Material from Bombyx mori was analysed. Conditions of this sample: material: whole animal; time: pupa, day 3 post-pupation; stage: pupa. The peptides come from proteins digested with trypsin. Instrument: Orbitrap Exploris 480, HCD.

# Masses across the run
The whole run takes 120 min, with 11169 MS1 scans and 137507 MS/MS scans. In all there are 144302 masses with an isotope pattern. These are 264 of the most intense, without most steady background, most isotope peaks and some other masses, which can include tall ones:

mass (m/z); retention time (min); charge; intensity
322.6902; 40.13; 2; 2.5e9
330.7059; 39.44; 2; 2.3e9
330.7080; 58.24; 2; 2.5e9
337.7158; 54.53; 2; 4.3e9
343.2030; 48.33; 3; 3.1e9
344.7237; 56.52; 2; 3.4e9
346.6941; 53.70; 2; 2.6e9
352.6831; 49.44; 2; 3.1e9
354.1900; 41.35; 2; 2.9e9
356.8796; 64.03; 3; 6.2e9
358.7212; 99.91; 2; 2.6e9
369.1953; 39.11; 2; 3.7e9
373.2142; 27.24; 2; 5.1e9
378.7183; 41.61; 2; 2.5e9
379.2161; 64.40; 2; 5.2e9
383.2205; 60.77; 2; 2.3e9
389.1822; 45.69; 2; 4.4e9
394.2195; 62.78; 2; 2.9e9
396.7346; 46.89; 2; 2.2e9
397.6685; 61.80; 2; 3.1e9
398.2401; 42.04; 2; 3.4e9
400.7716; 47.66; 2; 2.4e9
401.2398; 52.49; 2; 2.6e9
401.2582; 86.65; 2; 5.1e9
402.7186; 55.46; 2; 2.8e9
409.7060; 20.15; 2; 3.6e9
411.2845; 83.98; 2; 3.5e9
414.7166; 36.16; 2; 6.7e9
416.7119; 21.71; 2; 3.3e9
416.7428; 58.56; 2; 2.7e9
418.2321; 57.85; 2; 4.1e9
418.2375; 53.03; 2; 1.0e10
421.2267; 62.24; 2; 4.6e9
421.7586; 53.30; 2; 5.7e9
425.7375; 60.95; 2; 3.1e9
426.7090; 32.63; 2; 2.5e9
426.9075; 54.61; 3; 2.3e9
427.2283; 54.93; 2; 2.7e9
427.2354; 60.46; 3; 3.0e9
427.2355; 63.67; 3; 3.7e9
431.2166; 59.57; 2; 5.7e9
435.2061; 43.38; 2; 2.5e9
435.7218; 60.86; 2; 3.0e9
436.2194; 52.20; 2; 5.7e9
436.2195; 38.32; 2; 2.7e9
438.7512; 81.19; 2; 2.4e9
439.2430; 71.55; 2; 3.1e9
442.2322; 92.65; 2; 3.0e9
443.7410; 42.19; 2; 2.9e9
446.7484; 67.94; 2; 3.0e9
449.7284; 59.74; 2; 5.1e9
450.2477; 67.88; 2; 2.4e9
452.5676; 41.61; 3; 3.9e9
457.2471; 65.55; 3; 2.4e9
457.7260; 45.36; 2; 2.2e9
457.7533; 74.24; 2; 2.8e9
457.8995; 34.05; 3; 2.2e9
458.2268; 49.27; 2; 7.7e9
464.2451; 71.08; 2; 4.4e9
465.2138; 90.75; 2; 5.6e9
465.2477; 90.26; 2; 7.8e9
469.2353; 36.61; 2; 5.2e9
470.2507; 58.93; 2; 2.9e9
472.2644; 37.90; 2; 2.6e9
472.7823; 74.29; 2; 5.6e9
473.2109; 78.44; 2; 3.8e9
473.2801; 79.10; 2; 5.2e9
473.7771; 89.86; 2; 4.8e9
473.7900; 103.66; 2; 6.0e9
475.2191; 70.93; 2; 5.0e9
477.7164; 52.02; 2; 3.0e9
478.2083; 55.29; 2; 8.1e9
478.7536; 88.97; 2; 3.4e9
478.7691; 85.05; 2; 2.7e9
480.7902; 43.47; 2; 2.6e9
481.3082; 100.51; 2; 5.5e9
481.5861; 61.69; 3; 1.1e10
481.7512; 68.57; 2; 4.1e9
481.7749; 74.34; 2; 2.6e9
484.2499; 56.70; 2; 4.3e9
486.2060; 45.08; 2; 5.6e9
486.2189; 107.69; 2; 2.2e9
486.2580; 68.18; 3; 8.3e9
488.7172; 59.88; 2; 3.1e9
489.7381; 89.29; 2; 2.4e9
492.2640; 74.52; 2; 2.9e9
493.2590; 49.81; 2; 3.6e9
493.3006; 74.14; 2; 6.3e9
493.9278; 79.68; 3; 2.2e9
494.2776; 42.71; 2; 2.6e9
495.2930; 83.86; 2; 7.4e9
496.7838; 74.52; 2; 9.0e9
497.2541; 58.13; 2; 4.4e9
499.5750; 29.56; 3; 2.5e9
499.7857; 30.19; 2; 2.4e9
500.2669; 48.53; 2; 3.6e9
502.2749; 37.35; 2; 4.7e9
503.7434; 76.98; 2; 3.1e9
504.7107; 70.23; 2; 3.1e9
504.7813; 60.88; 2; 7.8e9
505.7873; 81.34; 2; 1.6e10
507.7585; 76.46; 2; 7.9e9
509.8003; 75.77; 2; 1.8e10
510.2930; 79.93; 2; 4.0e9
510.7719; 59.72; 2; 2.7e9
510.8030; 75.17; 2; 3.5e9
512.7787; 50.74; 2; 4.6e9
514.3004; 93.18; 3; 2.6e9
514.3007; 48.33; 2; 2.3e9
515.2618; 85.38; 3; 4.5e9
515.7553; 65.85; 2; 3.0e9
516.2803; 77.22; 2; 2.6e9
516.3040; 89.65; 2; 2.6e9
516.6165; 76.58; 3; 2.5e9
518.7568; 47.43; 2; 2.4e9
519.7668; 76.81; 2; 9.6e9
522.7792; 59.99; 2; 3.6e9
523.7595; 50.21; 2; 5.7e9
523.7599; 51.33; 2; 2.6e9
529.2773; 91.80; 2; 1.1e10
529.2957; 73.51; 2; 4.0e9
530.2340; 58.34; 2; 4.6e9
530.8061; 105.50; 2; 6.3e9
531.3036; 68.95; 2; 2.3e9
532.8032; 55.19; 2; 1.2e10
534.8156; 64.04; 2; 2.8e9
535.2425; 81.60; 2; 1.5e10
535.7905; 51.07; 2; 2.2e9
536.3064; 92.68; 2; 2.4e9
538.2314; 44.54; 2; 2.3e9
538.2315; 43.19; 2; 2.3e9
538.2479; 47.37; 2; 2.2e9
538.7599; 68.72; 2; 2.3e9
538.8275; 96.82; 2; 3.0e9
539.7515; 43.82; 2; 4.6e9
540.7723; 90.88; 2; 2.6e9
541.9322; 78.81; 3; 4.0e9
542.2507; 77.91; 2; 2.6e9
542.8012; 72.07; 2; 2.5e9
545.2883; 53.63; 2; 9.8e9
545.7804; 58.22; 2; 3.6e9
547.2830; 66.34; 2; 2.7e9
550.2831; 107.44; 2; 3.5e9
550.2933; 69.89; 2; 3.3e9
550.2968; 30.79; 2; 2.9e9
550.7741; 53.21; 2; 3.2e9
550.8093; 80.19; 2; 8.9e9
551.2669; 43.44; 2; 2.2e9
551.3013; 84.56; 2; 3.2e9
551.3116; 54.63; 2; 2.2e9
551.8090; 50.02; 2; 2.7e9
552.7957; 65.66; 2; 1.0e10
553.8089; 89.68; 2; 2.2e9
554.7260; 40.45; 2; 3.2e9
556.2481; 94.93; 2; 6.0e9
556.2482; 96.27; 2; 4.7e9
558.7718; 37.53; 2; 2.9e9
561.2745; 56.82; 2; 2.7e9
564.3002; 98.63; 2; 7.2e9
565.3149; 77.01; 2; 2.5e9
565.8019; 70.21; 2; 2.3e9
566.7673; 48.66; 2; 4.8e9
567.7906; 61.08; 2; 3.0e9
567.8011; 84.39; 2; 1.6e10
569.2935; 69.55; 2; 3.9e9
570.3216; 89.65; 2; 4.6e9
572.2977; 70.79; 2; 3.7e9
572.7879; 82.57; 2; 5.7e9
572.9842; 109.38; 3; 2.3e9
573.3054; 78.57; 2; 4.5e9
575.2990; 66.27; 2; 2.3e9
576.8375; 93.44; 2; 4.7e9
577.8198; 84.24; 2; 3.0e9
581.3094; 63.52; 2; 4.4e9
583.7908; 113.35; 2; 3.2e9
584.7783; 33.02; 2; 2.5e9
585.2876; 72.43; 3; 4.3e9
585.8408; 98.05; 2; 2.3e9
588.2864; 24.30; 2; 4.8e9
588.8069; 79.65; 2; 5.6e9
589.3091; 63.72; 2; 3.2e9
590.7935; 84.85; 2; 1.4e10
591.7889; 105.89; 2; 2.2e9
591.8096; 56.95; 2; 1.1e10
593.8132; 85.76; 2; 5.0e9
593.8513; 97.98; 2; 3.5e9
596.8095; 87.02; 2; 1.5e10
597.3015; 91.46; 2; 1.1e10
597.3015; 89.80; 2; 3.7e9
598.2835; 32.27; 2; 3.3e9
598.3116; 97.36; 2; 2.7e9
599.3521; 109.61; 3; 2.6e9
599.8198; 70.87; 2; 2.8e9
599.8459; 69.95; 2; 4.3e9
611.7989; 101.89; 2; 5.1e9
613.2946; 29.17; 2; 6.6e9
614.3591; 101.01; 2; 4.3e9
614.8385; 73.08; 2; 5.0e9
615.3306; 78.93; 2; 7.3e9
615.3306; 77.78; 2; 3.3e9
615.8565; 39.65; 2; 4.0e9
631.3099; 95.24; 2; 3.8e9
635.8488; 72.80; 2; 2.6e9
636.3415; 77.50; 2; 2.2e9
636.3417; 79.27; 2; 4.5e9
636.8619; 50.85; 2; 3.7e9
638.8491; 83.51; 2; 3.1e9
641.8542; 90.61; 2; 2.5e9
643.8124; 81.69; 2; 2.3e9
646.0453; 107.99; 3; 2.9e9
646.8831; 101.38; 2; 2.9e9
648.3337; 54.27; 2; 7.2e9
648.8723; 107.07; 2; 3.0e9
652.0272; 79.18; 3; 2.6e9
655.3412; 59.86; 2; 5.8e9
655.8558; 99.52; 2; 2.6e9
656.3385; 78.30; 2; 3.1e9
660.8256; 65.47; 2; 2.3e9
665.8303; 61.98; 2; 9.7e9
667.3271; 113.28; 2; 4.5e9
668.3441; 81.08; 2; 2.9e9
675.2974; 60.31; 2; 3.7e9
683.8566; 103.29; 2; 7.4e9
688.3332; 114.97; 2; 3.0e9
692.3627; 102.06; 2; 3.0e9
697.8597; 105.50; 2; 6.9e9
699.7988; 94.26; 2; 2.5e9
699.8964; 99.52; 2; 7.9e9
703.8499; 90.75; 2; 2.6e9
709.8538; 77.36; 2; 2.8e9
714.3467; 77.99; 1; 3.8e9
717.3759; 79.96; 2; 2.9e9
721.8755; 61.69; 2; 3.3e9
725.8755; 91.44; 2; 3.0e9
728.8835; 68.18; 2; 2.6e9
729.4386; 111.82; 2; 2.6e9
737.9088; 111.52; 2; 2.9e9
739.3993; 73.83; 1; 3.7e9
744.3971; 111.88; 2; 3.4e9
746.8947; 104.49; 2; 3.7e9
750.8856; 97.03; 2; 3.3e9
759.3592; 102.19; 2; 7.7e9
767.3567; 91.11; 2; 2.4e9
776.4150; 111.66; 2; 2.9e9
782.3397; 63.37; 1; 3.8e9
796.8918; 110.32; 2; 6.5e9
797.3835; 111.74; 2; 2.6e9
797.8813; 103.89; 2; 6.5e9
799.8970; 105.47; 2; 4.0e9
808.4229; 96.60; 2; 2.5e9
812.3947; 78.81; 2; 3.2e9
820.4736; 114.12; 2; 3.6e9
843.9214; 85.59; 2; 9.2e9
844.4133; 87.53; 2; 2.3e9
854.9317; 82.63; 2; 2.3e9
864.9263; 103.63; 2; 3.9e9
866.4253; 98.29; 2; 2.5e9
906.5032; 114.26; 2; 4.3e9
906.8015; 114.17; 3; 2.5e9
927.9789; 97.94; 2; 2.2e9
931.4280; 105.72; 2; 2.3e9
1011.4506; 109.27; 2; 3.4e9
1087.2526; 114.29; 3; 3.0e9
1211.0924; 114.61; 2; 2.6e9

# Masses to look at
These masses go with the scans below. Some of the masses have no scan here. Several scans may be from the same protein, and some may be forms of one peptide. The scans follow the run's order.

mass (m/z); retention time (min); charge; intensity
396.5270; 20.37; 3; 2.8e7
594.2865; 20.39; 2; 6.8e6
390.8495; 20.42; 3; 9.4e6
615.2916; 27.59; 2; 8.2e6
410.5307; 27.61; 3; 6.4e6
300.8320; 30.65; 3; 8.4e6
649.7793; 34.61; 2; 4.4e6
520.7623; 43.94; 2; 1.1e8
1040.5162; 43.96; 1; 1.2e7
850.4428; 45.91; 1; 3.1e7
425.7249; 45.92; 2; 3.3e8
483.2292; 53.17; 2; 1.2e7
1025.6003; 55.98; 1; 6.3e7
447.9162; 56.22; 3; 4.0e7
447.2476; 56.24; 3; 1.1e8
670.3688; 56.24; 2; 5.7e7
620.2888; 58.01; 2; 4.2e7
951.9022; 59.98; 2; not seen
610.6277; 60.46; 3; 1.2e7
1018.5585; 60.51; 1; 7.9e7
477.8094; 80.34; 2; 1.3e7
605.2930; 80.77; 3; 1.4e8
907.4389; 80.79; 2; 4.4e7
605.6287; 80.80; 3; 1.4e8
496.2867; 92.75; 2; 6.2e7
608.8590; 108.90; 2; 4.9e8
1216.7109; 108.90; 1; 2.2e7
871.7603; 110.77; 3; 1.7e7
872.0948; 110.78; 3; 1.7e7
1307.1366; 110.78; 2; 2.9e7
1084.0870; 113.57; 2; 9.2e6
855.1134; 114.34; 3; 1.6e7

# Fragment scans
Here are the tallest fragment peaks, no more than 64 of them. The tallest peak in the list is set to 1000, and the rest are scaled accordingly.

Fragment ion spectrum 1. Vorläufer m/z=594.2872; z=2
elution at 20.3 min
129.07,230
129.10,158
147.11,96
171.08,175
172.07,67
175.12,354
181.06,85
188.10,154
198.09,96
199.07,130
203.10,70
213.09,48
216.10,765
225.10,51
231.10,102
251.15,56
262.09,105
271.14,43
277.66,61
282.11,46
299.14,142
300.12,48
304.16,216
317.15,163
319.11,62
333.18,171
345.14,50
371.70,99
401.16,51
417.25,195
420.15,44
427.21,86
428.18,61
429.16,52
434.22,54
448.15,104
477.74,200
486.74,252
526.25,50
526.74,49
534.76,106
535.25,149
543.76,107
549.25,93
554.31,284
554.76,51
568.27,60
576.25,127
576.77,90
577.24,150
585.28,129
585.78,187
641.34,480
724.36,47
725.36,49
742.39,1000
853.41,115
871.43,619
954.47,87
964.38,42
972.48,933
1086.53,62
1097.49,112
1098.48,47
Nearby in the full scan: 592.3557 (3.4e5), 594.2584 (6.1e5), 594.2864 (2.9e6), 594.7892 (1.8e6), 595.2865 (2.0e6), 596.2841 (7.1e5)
Matched peaks: y1 = 175.12, y2 = 304.16, y3 = 417.25, y4 = 554.31, y5 = 641.34, y6 = 742.39, y6 2+ = 371.70, y7 = 871.43, y8 = 972.48, y8 2+ = 486.74, y9 = 1086.53, y9 2+ = 543.76, b2 = 216.10, b3 = 317.15, y6-NH3 = 725.36, y7-H2O 2+ = 427.21, y8-H2O = 954.47, y8-H2O 2+ = 477.74, y9-H2O 2+ = 534.76, y9-NH3 2+ = 535.25, b2-H2O = 198.09, b2-NH3 = 199.07, b3-H2O = 299.14, b3-NH3 = 300.12, b4-H2O = 428.18, b4-NH3 = 429.16, a2 = 188.10, prec-H2O 2+ = 585.28, prec-NH3 2+ = 585.78, internal TE-CO = 203.10, internal TE-H2O = 213.09, internal SH = 225.10, internal TE = 231.10, internal HI = 251.15, internal NTE = 345.14
Suggested sequence: TNTETSHIER - 0.99

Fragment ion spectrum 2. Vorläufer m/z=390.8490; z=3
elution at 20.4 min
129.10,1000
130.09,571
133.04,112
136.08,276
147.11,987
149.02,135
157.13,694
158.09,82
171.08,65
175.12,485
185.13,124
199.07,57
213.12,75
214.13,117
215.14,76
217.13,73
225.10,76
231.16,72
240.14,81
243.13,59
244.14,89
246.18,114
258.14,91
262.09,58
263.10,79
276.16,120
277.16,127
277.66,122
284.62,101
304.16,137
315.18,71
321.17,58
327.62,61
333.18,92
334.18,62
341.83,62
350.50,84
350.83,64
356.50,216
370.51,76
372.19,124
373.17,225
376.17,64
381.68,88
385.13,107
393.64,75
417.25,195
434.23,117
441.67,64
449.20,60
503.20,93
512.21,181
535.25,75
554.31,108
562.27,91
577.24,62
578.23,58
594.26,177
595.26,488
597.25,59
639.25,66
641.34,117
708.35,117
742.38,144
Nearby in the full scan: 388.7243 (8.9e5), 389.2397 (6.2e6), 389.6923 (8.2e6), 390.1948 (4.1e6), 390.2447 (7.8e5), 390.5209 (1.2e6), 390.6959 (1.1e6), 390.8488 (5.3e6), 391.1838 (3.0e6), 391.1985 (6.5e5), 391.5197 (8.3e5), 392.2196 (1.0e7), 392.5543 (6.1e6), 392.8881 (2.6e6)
Matched peaks: y1 = 175.12, y2 = 304.16, y3 = 417.25, y4 = 554.31, y4 2+ = 277.66, y5 = 641.34, y5 2+ = 321.17, y6 = 742.38, y9 2+ = 535.25, b2 = 199.07, y1-NH3 = 158.09, b5-H2O = 512.21, a2 = 171.08
Suggested sequence: TN(-nh3)TETSHIER - 0.40; or none of these - 0.60

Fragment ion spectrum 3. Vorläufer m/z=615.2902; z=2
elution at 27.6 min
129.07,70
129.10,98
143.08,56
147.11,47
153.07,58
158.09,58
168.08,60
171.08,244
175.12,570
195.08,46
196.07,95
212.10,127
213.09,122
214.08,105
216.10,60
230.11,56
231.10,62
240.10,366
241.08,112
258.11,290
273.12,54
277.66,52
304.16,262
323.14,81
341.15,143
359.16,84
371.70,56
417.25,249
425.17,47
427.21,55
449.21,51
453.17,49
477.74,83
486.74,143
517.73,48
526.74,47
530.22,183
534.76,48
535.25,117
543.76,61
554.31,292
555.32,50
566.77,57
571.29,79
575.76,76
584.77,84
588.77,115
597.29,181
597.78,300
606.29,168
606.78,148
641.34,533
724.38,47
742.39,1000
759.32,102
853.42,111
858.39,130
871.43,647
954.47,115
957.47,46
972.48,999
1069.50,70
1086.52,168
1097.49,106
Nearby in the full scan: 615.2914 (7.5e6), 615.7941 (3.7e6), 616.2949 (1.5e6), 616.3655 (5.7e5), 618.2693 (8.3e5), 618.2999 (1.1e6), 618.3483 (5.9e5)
Compared with scan 1, this peptide measures about 42.01 Da heavier. Recurring here: scan 1's y5, y6, y6 2+, y7, y8, y8 2+, y9 and y9 2+. Shifted by that mass: that scan's b2 to 258.11, b3 to 359.16.
Matched peaks: y1 = 175.12, y2 = 304.16, y3 = 417.25, y4 = 554.31, y5 = 641.34, y6 = 742.39, y6 2+ = 371.70, y7 = 871.43, y8 = 972.48, y8 2+ = 486.74, y9 = 1086.52, y9 2+ = 543.76, b2 = 258.11, b3 = 359.16, y1-NH3 = 158.09, y6-H2O = 724.38, y7-H2O = 853.42, y7-H2O 2+ = 427.21, y8-H2O = 954.47, y8-H2O 2+ = 477.74, y9-NH3 = 1069.50, y9-H2O 2+ = 534.76, y9-NH3 2+ = 535.25, b2-H2O = 240.10, b2-NH3 = 241.08, b3-H2O = 341.15, a2 = 230.11, prec-H2O 2+ = 606.29, prec-NH3 2+ = 606.78, internal TE-H2O = 213.09, internal NT = 216.10, internal TE = 231.10
Suggested sequence: (ac)-TNTETSHIER - 0.90

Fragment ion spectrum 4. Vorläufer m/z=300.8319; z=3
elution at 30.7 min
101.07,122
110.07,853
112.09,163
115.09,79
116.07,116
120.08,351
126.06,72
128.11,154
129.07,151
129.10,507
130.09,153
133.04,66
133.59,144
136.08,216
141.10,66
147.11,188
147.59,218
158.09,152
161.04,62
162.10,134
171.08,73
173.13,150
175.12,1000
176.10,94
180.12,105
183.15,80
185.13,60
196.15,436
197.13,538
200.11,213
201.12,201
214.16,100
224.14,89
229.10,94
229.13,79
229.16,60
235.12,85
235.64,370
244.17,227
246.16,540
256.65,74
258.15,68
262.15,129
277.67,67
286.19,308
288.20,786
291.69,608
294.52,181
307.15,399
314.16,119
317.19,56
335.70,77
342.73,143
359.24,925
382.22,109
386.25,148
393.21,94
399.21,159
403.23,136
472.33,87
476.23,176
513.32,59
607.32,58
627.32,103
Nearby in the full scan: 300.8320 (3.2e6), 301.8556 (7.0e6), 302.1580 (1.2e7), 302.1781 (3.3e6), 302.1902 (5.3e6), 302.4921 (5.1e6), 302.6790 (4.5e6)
Matched peaks: y1 = 175.12, y2 = 288.20, y3 = 403.23, y5 = 607.32, y6 2+ = 382.22, b2 2+ = 147.59, b3 2+ = 176.10, b5 2+ = 307.15, y1-NH3 = 158.09, internal RGFD = 476.23, imm H = 110.07, imm R-NH3 = 112.09, imm F = 120.08
Suggested sequence: HRGFDIR - 0.99

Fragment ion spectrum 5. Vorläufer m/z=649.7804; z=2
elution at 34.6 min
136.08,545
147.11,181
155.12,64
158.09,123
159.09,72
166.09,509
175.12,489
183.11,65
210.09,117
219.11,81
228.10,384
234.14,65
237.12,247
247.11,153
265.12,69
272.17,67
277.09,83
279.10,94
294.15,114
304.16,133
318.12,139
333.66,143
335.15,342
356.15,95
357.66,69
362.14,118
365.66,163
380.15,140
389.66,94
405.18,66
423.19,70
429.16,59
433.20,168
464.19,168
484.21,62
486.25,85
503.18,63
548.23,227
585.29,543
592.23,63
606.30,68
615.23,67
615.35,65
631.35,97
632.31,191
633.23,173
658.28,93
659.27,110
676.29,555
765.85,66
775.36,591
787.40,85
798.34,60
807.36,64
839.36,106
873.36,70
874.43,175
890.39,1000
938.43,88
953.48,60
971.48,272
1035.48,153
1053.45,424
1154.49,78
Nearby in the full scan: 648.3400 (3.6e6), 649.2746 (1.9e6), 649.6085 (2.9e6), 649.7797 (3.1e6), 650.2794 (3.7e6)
Matched peaks: y1 = 175.12, y2 = 304.16, y3 = 433.20, y4 = 548.23, y5 = 676.29, y6 = 775.36, y7 = 890.39, y8 = 1053.45, y9 = 1154.49, y1-NH3 = 158.09, y5-H2O = 658.28, y5-NH3 = 659.27, y7-NH3 = 873.36, b3-H2O = 228.10, internal TY-CO = 237.12, internal TY-H2O = 247.11, internal TY = 265.12, internal YD = 279.10, internal TYD-H2O = 362.14, internal TYD = 380.15, imm Y = 136.08
Suggested sequence: GSTYDVQDEER - 0.99

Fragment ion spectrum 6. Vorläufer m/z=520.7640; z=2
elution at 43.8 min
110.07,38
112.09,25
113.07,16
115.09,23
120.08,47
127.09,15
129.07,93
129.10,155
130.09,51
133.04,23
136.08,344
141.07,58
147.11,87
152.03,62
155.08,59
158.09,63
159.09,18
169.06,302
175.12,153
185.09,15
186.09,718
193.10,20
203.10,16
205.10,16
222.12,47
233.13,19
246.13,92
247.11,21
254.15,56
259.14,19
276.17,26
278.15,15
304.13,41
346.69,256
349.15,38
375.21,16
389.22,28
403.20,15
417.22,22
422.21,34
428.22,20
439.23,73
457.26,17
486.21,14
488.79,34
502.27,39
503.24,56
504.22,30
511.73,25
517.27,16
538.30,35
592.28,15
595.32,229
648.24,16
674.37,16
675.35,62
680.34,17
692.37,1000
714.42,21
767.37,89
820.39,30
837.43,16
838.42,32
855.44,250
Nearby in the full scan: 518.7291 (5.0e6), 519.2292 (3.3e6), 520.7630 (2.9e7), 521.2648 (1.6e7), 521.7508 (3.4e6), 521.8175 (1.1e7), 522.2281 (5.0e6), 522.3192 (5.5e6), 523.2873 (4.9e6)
Matched peaks: y1 = 175.12, y2 = 276.17, y3 = 439.23, y4 = 538.30, y5 = 595.32, y6 = 692.37, y6 2+ = 346.69, y7 = 855.44, y7 2+ = 428.22, b2 = 186.09, b3 = 349.15, y2-NH3 = 259.14, y3-NH3 = 422.21, y6-H2O = 674.37, y6-NH3 = 675.35, y7-H2O = 837.43, y7-NH3 = 838.42, b2-NH3 = 169.06, a2 = 158.09, internal PG-CO = 127.09, internal PG = 155.08, internal PGV = 254.15, imm R-NH3 = 112.09, imm Y = 136.08
Suggested sequence: GQYPGVYTR - 0.99

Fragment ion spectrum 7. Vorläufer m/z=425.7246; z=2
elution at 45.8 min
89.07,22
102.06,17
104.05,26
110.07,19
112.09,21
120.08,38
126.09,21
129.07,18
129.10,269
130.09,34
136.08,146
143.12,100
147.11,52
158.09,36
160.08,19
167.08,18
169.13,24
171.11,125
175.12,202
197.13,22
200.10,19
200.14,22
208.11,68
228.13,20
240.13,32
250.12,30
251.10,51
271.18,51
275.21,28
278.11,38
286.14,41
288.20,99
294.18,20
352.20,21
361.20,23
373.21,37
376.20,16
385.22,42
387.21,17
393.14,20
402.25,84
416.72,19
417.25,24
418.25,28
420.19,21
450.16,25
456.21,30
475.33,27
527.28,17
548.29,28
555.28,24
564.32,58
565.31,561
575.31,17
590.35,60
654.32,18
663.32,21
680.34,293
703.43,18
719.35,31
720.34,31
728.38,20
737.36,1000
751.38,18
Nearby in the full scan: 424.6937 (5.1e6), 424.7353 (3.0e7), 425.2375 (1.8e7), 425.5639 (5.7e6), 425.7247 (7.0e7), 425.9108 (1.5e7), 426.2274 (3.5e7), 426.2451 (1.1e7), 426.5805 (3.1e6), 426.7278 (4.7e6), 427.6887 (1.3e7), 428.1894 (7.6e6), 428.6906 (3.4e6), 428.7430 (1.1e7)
Matched peaks: y1 = 175.12, y2 = 288.20, y3 = 402.25, y4 = 565.31, y5 = 680.34, y6 = 737.36, b2 = 171.11, b3 = 286.14, y1-NH3 = 158.09, y2-NH3 = 271.18, y3-NH3 = 385.22, y4-NH3 = 548.29, y6-H2O = 719.35, a2 = 143.12, prec-H2O 2+ = 416.72, internal NI-CO = 200.14, internal NI = 228.13, internal YN-CO = 250.12, internal YN = 278.11, internal DYN = 393.14, internal GDYN = 450.16, imm R-NH3 = 112.09, imm Y = 136.08
Suggested sequence: LGDYNIR - 0.99

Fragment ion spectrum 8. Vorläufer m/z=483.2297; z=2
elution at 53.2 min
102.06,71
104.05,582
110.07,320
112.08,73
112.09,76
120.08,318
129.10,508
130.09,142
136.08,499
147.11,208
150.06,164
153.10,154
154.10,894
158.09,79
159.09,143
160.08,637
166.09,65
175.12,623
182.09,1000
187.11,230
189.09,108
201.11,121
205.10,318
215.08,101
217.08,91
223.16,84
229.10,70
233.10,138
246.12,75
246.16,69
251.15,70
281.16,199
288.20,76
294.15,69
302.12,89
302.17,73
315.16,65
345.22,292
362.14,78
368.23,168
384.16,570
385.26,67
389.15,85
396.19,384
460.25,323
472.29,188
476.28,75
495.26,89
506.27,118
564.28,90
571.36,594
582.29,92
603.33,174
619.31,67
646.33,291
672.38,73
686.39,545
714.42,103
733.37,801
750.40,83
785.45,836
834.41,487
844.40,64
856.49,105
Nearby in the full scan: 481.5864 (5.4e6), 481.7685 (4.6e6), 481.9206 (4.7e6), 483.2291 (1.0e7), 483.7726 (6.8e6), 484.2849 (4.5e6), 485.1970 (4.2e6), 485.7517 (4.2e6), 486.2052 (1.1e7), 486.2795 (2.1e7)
Matched peaks: y1 = 175.12, y2 = 246.16, y3 = 345.22, y4 = 460.25, y5 = 646.33, y6 = 733.37, y7 = 834.41, b2 = 233.10, y1-NH3 = 158.09, y5-NH3 2+ = 315.16, b3-H2O = 302.12, a2 = 205.10, internal SWD = 389.15, imm M = 104.05, imm R-NH3 = 112.09, imm W = 159.09
Suggested sequence: MTSWDVAR - 0.99

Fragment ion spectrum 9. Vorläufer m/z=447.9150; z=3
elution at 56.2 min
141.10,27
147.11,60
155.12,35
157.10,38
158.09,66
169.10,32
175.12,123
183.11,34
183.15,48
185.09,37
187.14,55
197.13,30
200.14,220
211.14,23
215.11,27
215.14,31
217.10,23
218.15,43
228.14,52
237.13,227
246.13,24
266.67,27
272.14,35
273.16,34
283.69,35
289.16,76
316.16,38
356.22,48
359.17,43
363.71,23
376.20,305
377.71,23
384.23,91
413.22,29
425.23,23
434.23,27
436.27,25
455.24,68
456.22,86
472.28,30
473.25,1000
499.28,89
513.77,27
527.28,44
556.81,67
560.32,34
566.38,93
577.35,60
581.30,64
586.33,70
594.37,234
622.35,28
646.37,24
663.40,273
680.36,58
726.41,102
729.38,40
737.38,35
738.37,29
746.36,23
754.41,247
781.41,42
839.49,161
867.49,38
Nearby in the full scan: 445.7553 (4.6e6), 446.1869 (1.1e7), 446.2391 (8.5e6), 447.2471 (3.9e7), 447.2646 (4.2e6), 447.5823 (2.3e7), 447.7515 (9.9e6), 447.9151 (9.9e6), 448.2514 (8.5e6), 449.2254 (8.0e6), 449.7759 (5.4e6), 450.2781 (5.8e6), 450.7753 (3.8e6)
Matched peaks: y1 = 175.12, y3 = 289.16, y4 = 376.20, y5 = 473.25, y5 2+ = 237.13, y6 = 586.33, y7 = 746.36, y10 2+ = 556.81, b2 = 228.14, b3 = 384.23, b5 = 594.37, b6 = 754.41, b6 2+ = 377.71, b7 = 867.49, y1-NH3 = 158.09, y2-NH3 = 215.11, y3-NH3 = 272.14, y4-NH3 = 359.17, y5-H2O = 455.24, y5-NH3 = 456.22, b5-NH3 = 577.35, b6-NH3 = 737.38, a2 = 200.14, a5 = 566.38, a6 = 726.41, a7 = 839.49, internal PS-CO = 157.10, internal PI-CO = 183.15, internal PS = 185.09, internal PI = 211.14, internal RPIC(cam) = 527.28
Suggested sequence: NIRPIC(cam)LPSGGR picked at isotope +2 - 0.99

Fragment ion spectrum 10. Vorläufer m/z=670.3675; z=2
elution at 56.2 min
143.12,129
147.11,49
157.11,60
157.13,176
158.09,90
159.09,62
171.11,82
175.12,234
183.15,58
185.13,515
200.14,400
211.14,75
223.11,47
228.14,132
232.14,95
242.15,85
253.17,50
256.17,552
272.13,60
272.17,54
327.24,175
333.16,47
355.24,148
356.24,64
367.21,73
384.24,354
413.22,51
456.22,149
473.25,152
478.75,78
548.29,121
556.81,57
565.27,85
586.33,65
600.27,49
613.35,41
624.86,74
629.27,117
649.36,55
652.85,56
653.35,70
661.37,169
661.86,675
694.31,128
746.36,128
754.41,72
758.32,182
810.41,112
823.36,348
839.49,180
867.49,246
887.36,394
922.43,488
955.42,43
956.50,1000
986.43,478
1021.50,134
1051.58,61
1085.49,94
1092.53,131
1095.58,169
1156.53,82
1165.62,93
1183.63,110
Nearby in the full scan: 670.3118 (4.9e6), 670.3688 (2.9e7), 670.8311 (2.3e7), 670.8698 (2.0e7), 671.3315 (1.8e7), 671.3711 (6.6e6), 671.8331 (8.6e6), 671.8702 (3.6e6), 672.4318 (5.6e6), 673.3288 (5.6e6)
Matched peaks: y1 = 175.12, y2 = 232.14, y5 = 473.25, y6 = 586.33, y7 = 746.36, y9 = 956.50, y9 2+ = 478.75, y10 2+ = 556.81, y11 2+ = 613.35, b2 = 228.14, b3 = 384.24, b6 = 754.41, b7 = 867.49, b9 = 1051.58, b11 = 1165.62, y1-H2O = 157.11, y1-NH3 = 158.09, y3-NH3 = 272.13, y5-NH3 = 456.22, y10-NH3 = 1095.58, y10-NH3 2+ = 548.29, b3-NH3 = 367.21, a2 = 200.14, a3 = 356.24, a7 = 839.49, prec-H2O 2+ = 661.37, prec-NH3 2+ = 661.86, internal PI-CO = 183.15, internal PI = 211.14
Suggested sequence: NIRPIC(cam)LPSGGR - 0.99
Likely also present: LAAVVEESYM(ox)GR/2 at m/z 670.83, with b2 = 185.13, b3 = 256.17, b4 = 355.24, y5 = 629.27, y6 = 758.32, y7 = 887.36, y8 = 986.43, y9 = 1085.49, y10 = 1156.53

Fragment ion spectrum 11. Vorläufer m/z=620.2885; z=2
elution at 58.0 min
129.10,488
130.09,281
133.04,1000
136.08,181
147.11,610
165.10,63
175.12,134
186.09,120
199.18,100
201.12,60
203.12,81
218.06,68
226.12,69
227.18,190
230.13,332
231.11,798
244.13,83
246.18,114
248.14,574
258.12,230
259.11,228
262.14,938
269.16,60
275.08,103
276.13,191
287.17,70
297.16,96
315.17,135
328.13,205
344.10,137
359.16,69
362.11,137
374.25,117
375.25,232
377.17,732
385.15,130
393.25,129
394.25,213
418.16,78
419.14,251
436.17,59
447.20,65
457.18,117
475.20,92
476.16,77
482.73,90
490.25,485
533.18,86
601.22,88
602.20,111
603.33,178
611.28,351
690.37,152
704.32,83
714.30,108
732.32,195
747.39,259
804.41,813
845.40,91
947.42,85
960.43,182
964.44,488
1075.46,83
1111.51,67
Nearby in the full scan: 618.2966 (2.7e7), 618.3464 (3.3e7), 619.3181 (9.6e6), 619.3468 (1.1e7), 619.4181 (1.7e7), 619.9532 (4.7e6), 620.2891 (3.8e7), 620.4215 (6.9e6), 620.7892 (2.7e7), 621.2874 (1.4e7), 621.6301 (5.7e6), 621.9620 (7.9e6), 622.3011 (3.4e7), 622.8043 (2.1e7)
Matched peaks: y1 = 147.11, y2 = 262.14, y3 = 377.17, y4 = 490.25, y5 = 603.33, y6 = 690.37, y7 = 747.39, y8 = 804.41, y9 = 964.44, y9 2+ = 482.73, y10 = 1111.51, b2 = 276.13, b3 = 436.17, y1-H2O = 129.10, y1-NH3 = 130.09, y2-H2O = 244.13, y3-H2O = 359.16, y9-NH3 = 947.42, b2-H2O = 258.12, b2-NH3 = 259.11, b3-H2O = 418.16, b3-NH3 = 419.14, b4-NH3 = 476.16, b5-NH3 = 533.18, b7-H2O = 732.32, b8-H2O = 845.40, b9-H2O = 960.43, b10-H2O = 1075.46, a2 = 248.14, prec-H2O 2+ = 611.28, internal II-CO = 199.18, internal SI = 201.12, internal C(cam)G = 218.06, internal II = 227.18, internal C(cam)GG = 275.08, internal GGSI = 315.17, internal C(cam)GGS = 362.11, imm C(cam) = 133.04
Suggested sequence: QFC(cam)GGSIIDDK - 0.99

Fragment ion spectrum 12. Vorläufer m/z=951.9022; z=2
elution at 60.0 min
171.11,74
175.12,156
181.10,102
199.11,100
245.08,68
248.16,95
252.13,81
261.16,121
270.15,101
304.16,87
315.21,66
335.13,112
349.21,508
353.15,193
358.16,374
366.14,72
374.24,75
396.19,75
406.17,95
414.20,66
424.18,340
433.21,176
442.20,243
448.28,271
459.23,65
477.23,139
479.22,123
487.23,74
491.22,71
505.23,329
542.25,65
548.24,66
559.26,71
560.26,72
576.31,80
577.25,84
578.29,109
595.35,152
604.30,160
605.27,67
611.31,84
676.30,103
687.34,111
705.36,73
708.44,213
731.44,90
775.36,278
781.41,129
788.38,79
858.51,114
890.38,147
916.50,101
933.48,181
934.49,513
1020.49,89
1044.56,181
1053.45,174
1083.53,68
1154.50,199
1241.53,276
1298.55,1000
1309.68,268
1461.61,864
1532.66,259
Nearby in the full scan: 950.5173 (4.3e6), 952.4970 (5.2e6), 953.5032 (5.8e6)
Relative to scan 5, this peptide measures about 604.24 Da heavier. Shared peaks include that scan's y1, y2, y3, y5, y6, y7, y8 and y9.
Matched peaks: y1 = 175.12, y2 = 304.16, y3 = 433.21, y5 = 676.30, y6 = 775.36, y7 = 890.38, y8 = 1053.45, y9 = 1154.50, y10 = 1241.53, y11 = 1298.55, y12 = 1461.61, y13 = 1532.66, b5 = 442.20, b6 = 605.27, b4-H2O = 353.15, b5-H2O = 424.18, a5 = 414.20, internal PT-CO = 171.11, internal PT-H2O = 181.10, internal PT = 199.11, internal DE = 245.08, internal PTA-H2O = 252.13, internal PTA = 270.15, internal TYDV = 479.22
Suggested sequence: N(deam)GPTAYGSTYDVQDEER - 0.95

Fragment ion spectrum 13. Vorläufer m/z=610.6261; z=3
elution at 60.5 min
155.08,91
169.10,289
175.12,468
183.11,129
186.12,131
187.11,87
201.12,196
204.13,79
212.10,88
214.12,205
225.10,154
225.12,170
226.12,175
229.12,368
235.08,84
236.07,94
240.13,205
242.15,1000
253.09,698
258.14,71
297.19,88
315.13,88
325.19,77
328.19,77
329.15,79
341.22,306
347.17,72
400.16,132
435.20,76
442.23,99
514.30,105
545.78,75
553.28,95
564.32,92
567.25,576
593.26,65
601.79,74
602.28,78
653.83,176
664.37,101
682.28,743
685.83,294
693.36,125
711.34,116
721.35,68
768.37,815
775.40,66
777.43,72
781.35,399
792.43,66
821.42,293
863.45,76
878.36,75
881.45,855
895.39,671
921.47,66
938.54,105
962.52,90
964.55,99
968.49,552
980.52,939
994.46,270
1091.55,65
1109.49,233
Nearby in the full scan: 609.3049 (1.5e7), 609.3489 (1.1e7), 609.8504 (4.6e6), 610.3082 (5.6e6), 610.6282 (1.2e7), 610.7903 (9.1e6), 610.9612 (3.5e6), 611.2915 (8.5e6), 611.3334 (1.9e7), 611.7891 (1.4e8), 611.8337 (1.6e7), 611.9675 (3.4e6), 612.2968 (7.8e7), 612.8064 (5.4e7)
Matched peaks: y2 = 204.13, y4 = 435.20, y13 2+ = 685.83, y14 2+ = 721.35, y2-H2O = 186.12, y2-NH3 = 187.11, y3-NH3 = 258.14, y13-CH4SO 2+ = 653.83
Suggested sequence: YGPAAPGGIVDHM(ox)IC(cam)AGK - 0.60; or none of these - 0.40
Likely also present: DHFQEFIER/2 at m/z 610.79, with y1 = 175.12, b2 = 253.09, b3 = 400.16, y4 = 564.32, y5 = 693.36, y6 = 821.42, y7 = 968.49

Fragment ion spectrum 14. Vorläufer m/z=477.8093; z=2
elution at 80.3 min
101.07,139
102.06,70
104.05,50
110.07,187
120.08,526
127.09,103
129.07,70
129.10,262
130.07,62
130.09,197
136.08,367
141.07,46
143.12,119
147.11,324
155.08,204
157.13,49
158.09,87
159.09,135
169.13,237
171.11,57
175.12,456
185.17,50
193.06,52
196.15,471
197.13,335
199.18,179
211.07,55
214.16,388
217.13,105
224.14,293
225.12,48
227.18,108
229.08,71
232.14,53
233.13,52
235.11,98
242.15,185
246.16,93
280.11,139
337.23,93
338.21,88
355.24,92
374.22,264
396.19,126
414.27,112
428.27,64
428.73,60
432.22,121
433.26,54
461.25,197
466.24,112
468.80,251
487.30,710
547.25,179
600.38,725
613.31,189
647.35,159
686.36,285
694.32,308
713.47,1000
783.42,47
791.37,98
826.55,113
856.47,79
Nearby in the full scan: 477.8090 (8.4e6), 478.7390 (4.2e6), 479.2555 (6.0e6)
Matched peaks: y1 = 175.12, y2 = 246.16, y3 = 374.22, y4 = 487.30, y5 = 600.38, y6 = 713.47, y7 = 826.55, b2 = 242.15, b3 = 355.24, y1-NH3 = 158.09, b2-H2O = 224.14, b2-NH3 = 225.12, b3-H2O = 337.23, a1 = 101.07, a2 = 214.16, prec-H2O 2+ = 468.80, internal LL-CO = 199.18, internal LL = 227.18
Suggested sequence: QLLLLQAR - 0.99

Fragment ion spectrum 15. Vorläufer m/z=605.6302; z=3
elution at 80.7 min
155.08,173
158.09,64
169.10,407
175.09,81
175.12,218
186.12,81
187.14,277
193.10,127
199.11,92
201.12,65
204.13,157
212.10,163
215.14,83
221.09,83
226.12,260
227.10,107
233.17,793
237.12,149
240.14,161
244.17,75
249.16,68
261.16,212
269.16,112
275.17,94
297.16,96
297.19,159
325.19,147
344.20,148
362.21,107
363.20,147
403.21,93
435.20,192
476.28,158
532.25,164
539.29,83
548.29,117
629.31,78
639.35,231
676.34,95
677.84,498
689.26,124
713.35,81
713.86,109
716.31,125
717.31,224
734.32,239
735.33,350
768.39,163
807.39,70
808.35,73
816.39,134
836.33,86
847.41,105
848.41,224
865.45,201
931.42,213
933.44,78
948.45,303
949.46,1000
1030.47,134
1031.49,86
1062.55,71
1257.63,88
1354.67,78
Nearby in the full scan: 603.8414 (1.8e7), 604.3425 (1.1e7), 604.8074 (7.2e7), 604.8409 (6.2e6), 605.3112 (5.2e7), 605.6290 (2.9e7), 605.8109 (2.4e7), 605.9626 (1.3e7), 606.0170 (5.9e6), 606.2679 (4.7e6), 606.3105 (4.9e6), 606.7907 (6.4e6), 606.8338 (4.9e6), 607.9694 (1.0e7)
Matched peaks: y2 = 204.13, y3 = 275.17, y4 = 435.20, y5 = 548.29, y7 = 816.39, y8 = 931.42, y9 = 1030.47, y12 = 1257.63, y12 2+ = 629.31, y13 = 1354.67, y13 2+ = 677.84, y14 2+ = 713.35, b2 = 221.09, y2-H2O = 186.12, a2 = 193.10, internal PGG = 212.10, internal GPA = 226.12, internal PAA = 240.14, internal GPAA = 297.16, internal PGGI = 325.19, internal PGGIVD = 539.29, y14 2+ iso1 = 713.86
Suggested sequence: YGPAAPGGIVDHMIC(cam)AGK picked at isotope +1 - 0.99

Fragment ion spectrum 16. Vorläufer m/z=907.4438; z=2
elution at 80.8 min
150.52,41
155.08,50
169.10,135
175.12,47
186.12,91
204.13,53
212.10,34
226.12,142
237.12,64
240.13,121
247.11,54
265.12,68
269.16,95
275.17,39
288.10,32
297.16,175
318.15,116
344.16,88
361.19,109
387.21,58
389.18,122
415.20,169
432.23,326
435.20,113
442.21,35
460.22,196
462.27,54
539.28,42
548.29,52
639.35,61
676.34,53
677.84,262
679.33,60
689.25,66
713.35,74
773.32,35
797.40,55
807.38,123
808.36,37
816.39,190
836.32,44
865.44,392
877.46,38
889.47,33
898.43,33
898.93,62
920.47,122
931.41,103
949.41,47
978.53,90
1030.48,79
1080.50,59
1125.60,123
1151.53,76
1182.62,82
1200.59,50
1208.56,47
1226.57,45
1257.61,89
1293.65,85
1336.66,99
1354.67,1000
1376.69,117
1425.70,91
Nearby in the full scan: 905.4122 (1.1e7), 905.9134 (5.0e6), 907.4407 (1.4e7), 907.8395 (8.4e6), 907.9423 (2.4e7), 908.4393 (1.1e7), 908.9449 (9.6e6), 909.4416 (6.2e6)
Matched peaks: y2 = 204.13, y3 = 275.17, y4 = 435.20, y5 = 548.29, y6 = 679.33, y7 = 816.39, y8 = 931.41, y9 = 1030.48, y11 = 1200.59, y12 = 1257.61, y13 = 1354.67, y13 2+ = 677.84, y14 = 1425.70, y14 2+ = 713.35, y16 2+ = 797.40, b3 = 318.15, b4 = 389.18, b5 = 460.22, y2-H2O = 186.12, y13-H2O = 1336.66, b5-H2O = 442.21, a4 = 361.19, a5 = 432.23, prec-H2O 2+ = 898.43, prec-NH3 2+ = 898.93, internal GP = 155.08, internal PA = 169.10, internal PGG = 212.10, internal GPA = 226.12, internal PAA = 240.13, internal GPAA = 297.16, internal PGGIVD = 539.28
Suggested sequence: YGPAAPGGIVDHMIC(cam)AGK - 0.99

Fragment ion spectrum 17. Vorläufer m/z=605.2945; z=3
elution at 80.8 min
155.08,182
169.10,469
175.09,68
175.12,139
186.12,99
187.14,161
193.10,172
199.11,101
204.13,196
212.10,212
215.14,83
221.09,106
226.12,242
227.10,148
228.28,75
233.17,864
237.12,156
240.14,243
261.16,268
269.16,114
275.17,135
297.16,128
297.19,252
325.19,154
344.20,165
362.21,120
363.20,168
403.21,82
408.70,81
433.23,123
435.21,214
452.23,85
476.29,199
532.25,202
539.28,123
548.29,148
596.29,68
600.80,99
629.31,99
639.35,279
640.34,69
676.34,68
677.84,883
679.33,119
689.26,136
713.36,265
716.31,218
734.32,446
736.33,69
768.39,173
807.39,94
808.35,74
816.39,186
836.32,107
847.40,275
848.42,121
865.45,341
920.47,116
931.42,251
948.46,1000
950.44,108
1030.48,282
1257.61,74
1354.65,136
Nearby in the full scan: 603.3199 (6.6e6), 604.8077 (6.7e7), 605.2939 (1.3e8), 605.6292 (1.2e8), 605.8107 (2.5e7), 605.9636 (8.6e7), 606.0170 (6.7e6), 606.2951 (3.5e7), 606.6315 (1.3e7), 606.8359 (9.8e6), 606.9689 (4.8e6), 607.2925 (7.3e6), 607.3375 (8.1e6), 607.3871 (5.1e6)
The same neutral mass as scan 16, in a different charge state and at about the same time. The peaks in common include scan 16's y6, y7, y8, y9, y12, y13, y13 2+ and y14 2+.
Matched peaks: y2 = 204.13, y3 = 275.17, y4 = 435.21, y5 = 548.29, y6 = 679.33, y7 = 816.39, y7 2+ = 408.70, y8 = 931.42, y9 = 1030.48, y11 2+ = 600.80, y12 = 1257.61, y12 2+ = 629.31, y13 = 1354.65, y13 2+ = 677.84, y14 2+ = 713.36, b2 = 221.09, y2-H2O = 186.12, b7-H2O = 596.29, a2 = 193.10, internal PGG = 212.10, internal GPA = 226.12, internal PAA = 240.14, internal GPAA = 297.16, internal PGGI = 325.19, internal PGGIVD = 539.28
Suggested sequence: YGPAAPGGIVDHMIC(cam)AGK - 0.99

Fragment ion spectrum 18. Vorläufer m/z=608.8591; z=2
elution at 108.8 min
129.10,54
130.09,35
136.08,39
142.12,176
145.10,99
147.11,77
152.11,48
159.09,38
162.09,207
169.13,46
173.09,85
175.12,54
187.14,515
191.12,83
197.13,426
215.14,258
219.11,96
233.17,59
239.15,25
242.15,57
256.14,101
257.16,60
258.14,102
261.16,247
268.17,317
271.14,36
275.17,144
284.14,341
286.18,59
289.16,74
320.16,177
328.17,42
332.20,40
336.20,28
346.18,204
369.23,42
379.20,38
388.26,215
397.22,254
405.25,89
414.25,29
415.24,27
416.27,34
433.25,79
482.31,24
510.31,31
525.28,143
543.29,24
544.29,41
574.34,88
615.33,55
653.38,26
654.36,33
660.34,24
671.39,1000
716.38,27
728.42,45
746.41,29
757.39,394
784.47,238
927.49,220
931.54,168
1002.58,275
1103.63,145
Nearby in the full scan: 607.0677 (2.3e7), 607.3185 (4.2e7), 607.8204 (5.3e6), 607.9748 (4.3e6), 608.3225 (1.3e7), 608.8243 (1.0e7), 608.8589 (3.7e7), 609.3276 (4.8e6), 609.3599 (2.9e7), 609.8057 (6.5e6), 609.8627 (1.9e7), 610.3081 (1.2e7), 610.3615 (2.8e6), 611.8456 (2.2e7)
Matched peaks: y1 = 147.11, y2 = 275.17, y3 = 388.26, y4 = 574.34, y5 = 671.39, y5 2+ = 336.20, y6 = 784.47, y7 = 931.54, y8 = 1002.58, y9 = 1103.63, b2 = 215.14, b3 = 286.18, b4 = 433.25, y1-H2O = 129.10, y1-NH3 = 130.09, y2-H2O = 257.16, y2-NH3 = 258.14, y5-NH3 = 654.36, b2-H2O = 197.13, b3-H2O = 268.17, b4-H2O = 415.24, a2 = 187.14, a4 = 405.25, internal TA-CO = 145.10, internal TA = 173.09, internal AF-CO = 191.12, internal AF = 219.11, internal FL-CO = 233.17, internal IQ = 242.15, internal PW-CO = 256.14, internal FL = 261.16, internal PW = 284.14, internal TAF = 320.16, internal AFL = 332.20, internal LPW = 397.22, internal LPWI = 510.31, internal PWIQ = 525.28, internal FLPW = 544.29, imm W = 159.09
Suggested sequence: ITAFLPWIQK - 0.99

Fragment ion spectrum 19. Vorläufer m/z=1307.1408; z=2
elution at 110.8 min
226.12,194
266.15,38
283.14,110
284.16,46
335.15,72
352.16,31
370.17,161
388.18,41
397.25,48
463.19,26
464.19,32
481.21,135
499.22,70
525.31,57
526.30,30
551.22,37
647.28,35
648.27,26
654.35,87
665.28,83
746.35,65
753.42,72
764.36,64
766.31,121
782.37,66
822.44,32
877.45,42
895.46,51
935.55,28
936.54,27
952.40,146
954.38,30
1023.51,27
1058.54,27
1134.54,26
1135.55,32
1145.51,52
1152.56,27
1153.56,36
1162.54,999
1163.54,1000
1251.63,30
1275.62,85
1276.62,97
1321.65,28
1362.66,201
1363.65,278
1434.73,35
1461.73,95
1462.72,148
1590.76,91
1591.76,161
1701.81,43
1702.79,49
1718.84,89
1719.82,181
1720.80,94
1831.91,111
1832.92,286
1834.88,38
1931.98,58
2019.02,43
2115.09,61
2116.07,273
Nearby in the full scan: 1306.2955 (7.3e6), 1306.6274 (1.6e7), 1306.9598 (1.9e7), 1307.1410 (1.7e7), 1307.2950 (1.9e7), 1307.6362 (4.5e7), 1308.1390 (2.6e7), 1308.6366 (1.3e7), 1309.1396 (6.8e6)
Matched peaks: y2 = 335.15, y3 = 464.19, y4 = 551.22, y5 = 665.28, y6 = 766.31, y7 = 952.40, y9 = 1162.54, y10 = 1275.62, y11 = 1362.66, y12 = 1461.73, y13 = 1590.76, y14 = 1718.84, y15 = 1831.91, y18 = 2115.09, b5 = 499.22, b8 = 782.37, b9 = 895.46, b10 = 1023.51, b11 = 1152.56, b12 = 1251.63, y9-NH3 = 1145.51, y14-NH3 = 1701.81, b5-H2O = 481.21, b8-H2O = 764.36, b9-H2O = 877.45, b11-H2O = 1134.54, b14-NH3 = 1434.73, b18-NH3 = 1931.98, internal PQ = 226.12, internal PSV-H2O = 266.15, internal GPQ = 283.14, internal PSV = 284.16, internal SGPQ = 370.17, internal PSVL = 397.25, internal PSVLQ = 525.31, internal PSVLQE = 654.35, b11-H2O iso1 = 1135.55, b11 iso1 = 1153.56, y9 iso1 = 1163.54, y10 iso1 = 1276.62, y11 iso1 = 1363.65, y12 iso1 = 1462.72, y13 iso1 = 1591.76
Suggested sequence: ESGPQPSVLQEVSIPIWTNSEC(cam)R - 0.99

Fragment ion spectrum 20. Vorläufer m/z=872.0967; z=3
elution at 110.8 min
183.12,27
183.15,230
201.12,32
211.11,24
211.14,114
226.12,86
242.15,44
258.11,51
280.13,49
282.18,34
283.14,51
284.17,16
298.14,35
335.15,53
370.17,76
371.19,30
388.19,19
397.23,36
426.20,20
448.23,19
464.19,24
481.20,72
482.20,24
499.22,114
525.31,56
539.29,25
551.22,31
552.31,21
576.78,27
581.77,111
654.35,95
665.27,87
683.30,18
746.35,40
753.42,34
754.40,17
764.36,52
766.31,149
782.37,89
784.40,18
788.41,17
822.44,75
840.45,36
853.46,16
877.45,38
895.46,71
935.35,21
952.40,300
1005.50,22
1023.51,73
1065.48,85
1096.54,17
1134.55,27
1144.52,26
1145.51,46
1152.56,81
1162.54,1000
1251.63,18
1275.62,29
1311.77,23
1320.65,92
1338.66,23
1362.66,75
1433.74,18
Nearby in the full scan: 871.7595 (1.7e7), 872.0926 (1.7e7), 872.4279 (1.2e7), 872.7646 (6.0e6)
Matched peaks: y2 = 335.15, y3 = 464.19, y4 = 551.22, y5 = 665.27, y6 = 766.31, y7 = 952.40, y8 = 1065.48, y9 = 1162.54, y9 2+ = 581.77, y10 = 1275.62, y11 = 1362.66, b5 = 499.22, b7 = 683.30, b8 = 782.37, b9 = 895.46, b10 = 1023.51, b11 = 1152.56, b12 = 1251.63, b13 = 1338.66, y9-H2O = 1144.52, y9-NH3 = 1145.51, b5-H2O = 481.20, b8-H2O = 764.36, b9-H2O = 877.45, b10-H2O = 1005.50, b11-H2O = 1134.55, b13-H2O = 1320.65, b14-H2O = 1433.74, internal IP-CO = 183.15, internal SI = 201.12, internal IP = 211.14, internal PQ = 226.12, internal LQ = 242.15, internal QE = 258.11, internal GPQ = 283.14, internal SGPQ = 370.17, internal LQE = 371.19, internal PSVLQ = 525.31, internal PSVLQE = 654.35
Suggested sequence: ESGPQPSVLQEVSIPIWTNSEC(cam)R picked at isotope +1 - 0.99

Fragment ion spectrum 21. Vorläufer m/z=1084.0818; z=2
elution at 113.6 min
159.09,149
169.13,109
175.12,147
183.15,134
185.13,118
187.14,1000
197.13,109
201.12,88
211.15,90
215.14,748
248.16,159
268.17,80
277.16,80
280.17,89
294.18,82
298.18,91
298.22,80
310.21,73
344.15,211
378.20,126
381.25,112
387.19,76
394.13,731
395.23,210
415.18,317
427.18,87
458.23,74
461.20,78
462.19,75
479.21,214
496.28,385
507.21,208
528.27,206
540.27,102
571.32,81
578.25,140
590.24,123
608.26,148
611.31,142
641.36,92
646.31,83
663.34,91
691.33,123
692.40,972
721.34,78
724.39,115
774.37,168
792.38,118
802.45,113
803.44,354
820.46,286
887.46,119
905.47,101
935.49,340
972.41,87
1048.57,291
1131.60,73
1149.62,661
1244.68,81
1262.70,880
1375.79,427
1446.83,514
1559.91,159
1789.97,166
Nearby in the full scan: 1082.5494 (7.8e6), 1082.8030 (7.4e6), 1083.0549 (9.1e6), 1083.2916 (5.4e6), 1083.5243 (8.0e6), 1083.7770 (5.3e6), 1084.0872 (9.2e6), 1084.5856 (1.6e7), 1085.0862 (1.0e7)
Matched peaks: y2 = 248.16, y3 = 395.23, y4 = 496.28, y6 = 692.40, y7 = 820.46, y8 = 935.49, y9 = 1048.57, y10 = 1149.62, y11 = 1262.70, y12 = 1375.79, y13 = 1446.83, y14 = 1559.91, y16 = 1789.97, b2 = 215.14, b3 = 378.20, b5 = 608.26, b6 = 721.34, b7 = 792.38, b8 = 905.47, y7-H2O = 802.45, y7-NH3 = 803.44, b2-H2O = 197.13, b5-H2O = 590.24, b7-H2O = 774.37, b8-H2O = 887.46, a2 = 187.14, internal IA = 185.13, internal VT = 201.12, internal LY = 277.16, internal PVT-H2O = 280.17, internal PVT = 298.18, internal IAI = 298.22, internal N(deam)DI = 344.15, internal YN(deam)D = 394.13, internal N(deam)DIA = 415.18, internal LYN(deam)D = 507.21
Suggested sequence: TLYN(deam)DIAILTLDQPVTFTK - 0.98

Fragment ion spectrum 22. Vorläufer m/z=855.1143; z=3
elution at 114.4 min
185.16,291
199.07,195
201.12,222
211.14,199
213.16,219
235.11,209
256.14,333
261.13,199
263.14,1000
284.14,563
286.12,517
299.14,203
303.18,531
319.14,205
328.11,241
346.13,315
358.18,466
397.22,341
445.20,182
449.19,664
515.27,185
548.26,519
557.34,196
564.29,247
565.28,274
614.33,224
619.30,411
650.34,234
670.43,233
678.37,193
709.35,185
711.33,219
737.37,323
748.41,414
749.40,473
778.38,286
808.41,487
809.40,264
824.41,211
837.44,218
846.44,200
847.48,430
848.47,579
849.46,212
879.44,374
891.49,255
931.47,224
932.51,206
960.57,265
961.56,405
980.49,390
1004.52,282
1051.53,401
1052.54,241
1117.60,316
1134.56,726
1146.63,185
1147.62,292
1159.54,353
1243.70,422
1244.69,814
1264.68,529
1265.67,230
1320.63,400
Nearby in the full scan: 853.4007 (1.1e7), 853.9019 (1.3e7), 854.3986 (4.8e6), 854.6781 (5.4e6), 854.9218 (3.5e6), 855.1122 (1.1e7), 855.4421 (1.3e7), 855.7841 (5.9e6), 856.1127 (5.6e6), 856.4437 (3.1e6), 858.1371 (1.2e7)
Matched peaks: y3 = 303.18, y5 = 564.29, y7 = 748.41, y8 = 847.48, y9 = 960.57, y10 = 1146.63, y11 = 1243.70, b2 = 213.16, b8 = 778.38, b9 = 891.49, b11 = 1134.56, b12 = 1320.63, b13 2+ = 709.35, a2 = 185.16, internal PWI = 397.22
Suggested sequence: IVGGHNAELNEWPWIVALFNAGR - 0.99

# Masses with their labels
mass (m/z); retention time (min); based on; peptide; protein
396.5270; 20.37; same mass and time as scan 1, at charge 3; TNTETSHIER; Phenoloxidase-activating factor 2 (A0A8R2HRU0)
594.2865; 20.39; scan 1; TNTETSHIER; Phenoloxidase-activating factor 2 (A0A8R2HRU0)
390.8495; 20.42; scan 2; TN(-nh3)TETSHIER (only a guess); Phenoloxidase-activating factor 2 (A0A8R2HRU0), if the peptide is right
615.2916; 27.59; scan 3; (ac)-TNTETSHIER; Phenoloxidase-activating factor 2 (A0A8R2HRU0)
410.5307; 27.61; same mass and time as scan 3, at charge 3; (ac)-TNTETSHIER; Phenoloxidase-activating factor 2 (A0A8R2HRU0)
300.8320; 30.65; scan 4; HRGFDIR; Phenoloxidase-activating factor 2 (A0A8R2HRU0)
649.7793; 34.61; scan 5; GSTYDVQDEER; Phenoloxidase-activating factor 2 (A0A8R2HRU0)
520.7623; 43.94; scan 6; GQYPGVYTR; Phenoloxidase-activating factor 2 (A0A8R2HRU0)
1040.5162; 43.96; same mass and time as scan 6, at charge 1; GQYPGVYTR; Phenoloxidase-activating factor 2 (A0A8R2HRU0)
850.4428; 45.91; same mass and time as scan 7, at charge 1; LGDYNIR; Phenoloxidase-activating factor 2 (A0A8R2HRU0)
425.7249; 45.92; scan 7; LGDYNIR; Phenoloxidase-activating factor 2 (A0A8R2HRU0)
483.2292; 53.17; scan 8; MTSWDVAR; Phenoloxidase-activating factor 2 (A0A8R2HRU0)
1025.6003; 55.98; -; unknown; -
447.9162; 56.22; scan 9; NIRPIC(cam)LPSGGR picked at isotope +2; Phenoloxidase-activating factor 2 (A0A8R2HRU0)
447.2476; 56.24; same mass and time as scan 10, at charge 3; NIRPIC(cam)LPSGGR; Phenoloxidase-activating factor 2 (A0A8R2HRU0)
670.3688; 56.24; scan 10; NIRPIC(cam)LPSGGR; Phenoloxidase-activating factor 2 (A0A8R2HRU0)
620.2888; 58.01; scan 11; QFC(cam)GGSIIDDK; Phenoloxidase-activating factor 2 (A0A8R2HRU0)
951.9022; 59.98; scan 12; N(deam)GPTAYGSTYDVQDEER; Phenoloxidase-activating factor 2 (A0A8R2HRU0)
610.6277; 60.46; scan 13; YGPAAPGGIVDHM(ox)IC(cam)AGK (uncertain); Phenoloxidase-activating factor 2 (A0A8R2HRU0), if the peptide is right
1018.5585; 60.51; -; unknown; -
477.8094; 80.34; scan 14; QLLLLQAR; Phenoloxidase-activating factor 2 (A0A8R2HRU0)
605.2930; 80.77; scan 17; YGPAAPGGIVDHMIC(cam)AGK; Phenoloxidase-activating factor 2 (A0A8R2HRU0)
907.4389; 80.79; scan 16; YGPAAPGGIVDHMIC(cam)AGK; Phenoloxidase-activating factor 2 (A0A8R2HRU0)
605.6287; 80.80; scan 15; YGPAAPGGIVDHMIC(cam)AGK picked at isotope +1; Phenoloxidase-activating factor 2 (A0A8R2HRU0)
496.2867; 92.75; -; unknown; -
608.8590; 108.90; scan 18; ITAFLPWIQK; Phenoloxidase-activating factor 2 (A0A8R2HRU0)
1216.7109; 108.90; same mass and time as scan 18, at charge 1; ITAFLPWIQK; Phenoloxidase-activating factor 2 (A0A8R2HRU0)
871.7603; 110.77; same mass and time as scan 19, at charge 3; ESGPQPSVLQEVSIPIWTNSEC(cam)R; Phenoloxidase-activating factor 2 (A0A8R2HRU0)
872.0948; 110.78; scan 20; ESGPQPSVLQEVSIPIWTNSEC(cam)R picked at isotope +1; Phenoloxidase-activating factor 2 (A0A8R2HRU0)
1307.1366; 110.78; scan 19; ESGPQPSVLQEVSIPIWTNSEC(cam)R; Phenoloxidase-activating factor 2 (A0A8R2HRU0)
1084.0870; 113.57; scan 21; TLYN(deam)DIAILTLDQPVTFTK; Phenoloxidase-activating factor 2 (A0A8R2HRU0)
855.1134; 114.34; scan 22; IVGGHNAELNEWPWIVALFNAGR; Phenoloxidase-activating factor 2 (A0A8R2HRU0)

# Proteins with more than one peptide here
- Scans 1, 3, 4, 5, 6, 7, 8, 9, 10, 11, 12, 14, 15, 16, 17, 18, 19, 20, 21 and 22: 15 peptides of Phenoloxidase-activating factor 2 (A0A8R2HRU0). These scans cover residues 66-73, 275-325, 337-344, 349-365, 373-410, 427-449, 452-469 and 506-524 of its 527 residues. Scans 2 and 13 may belong here too.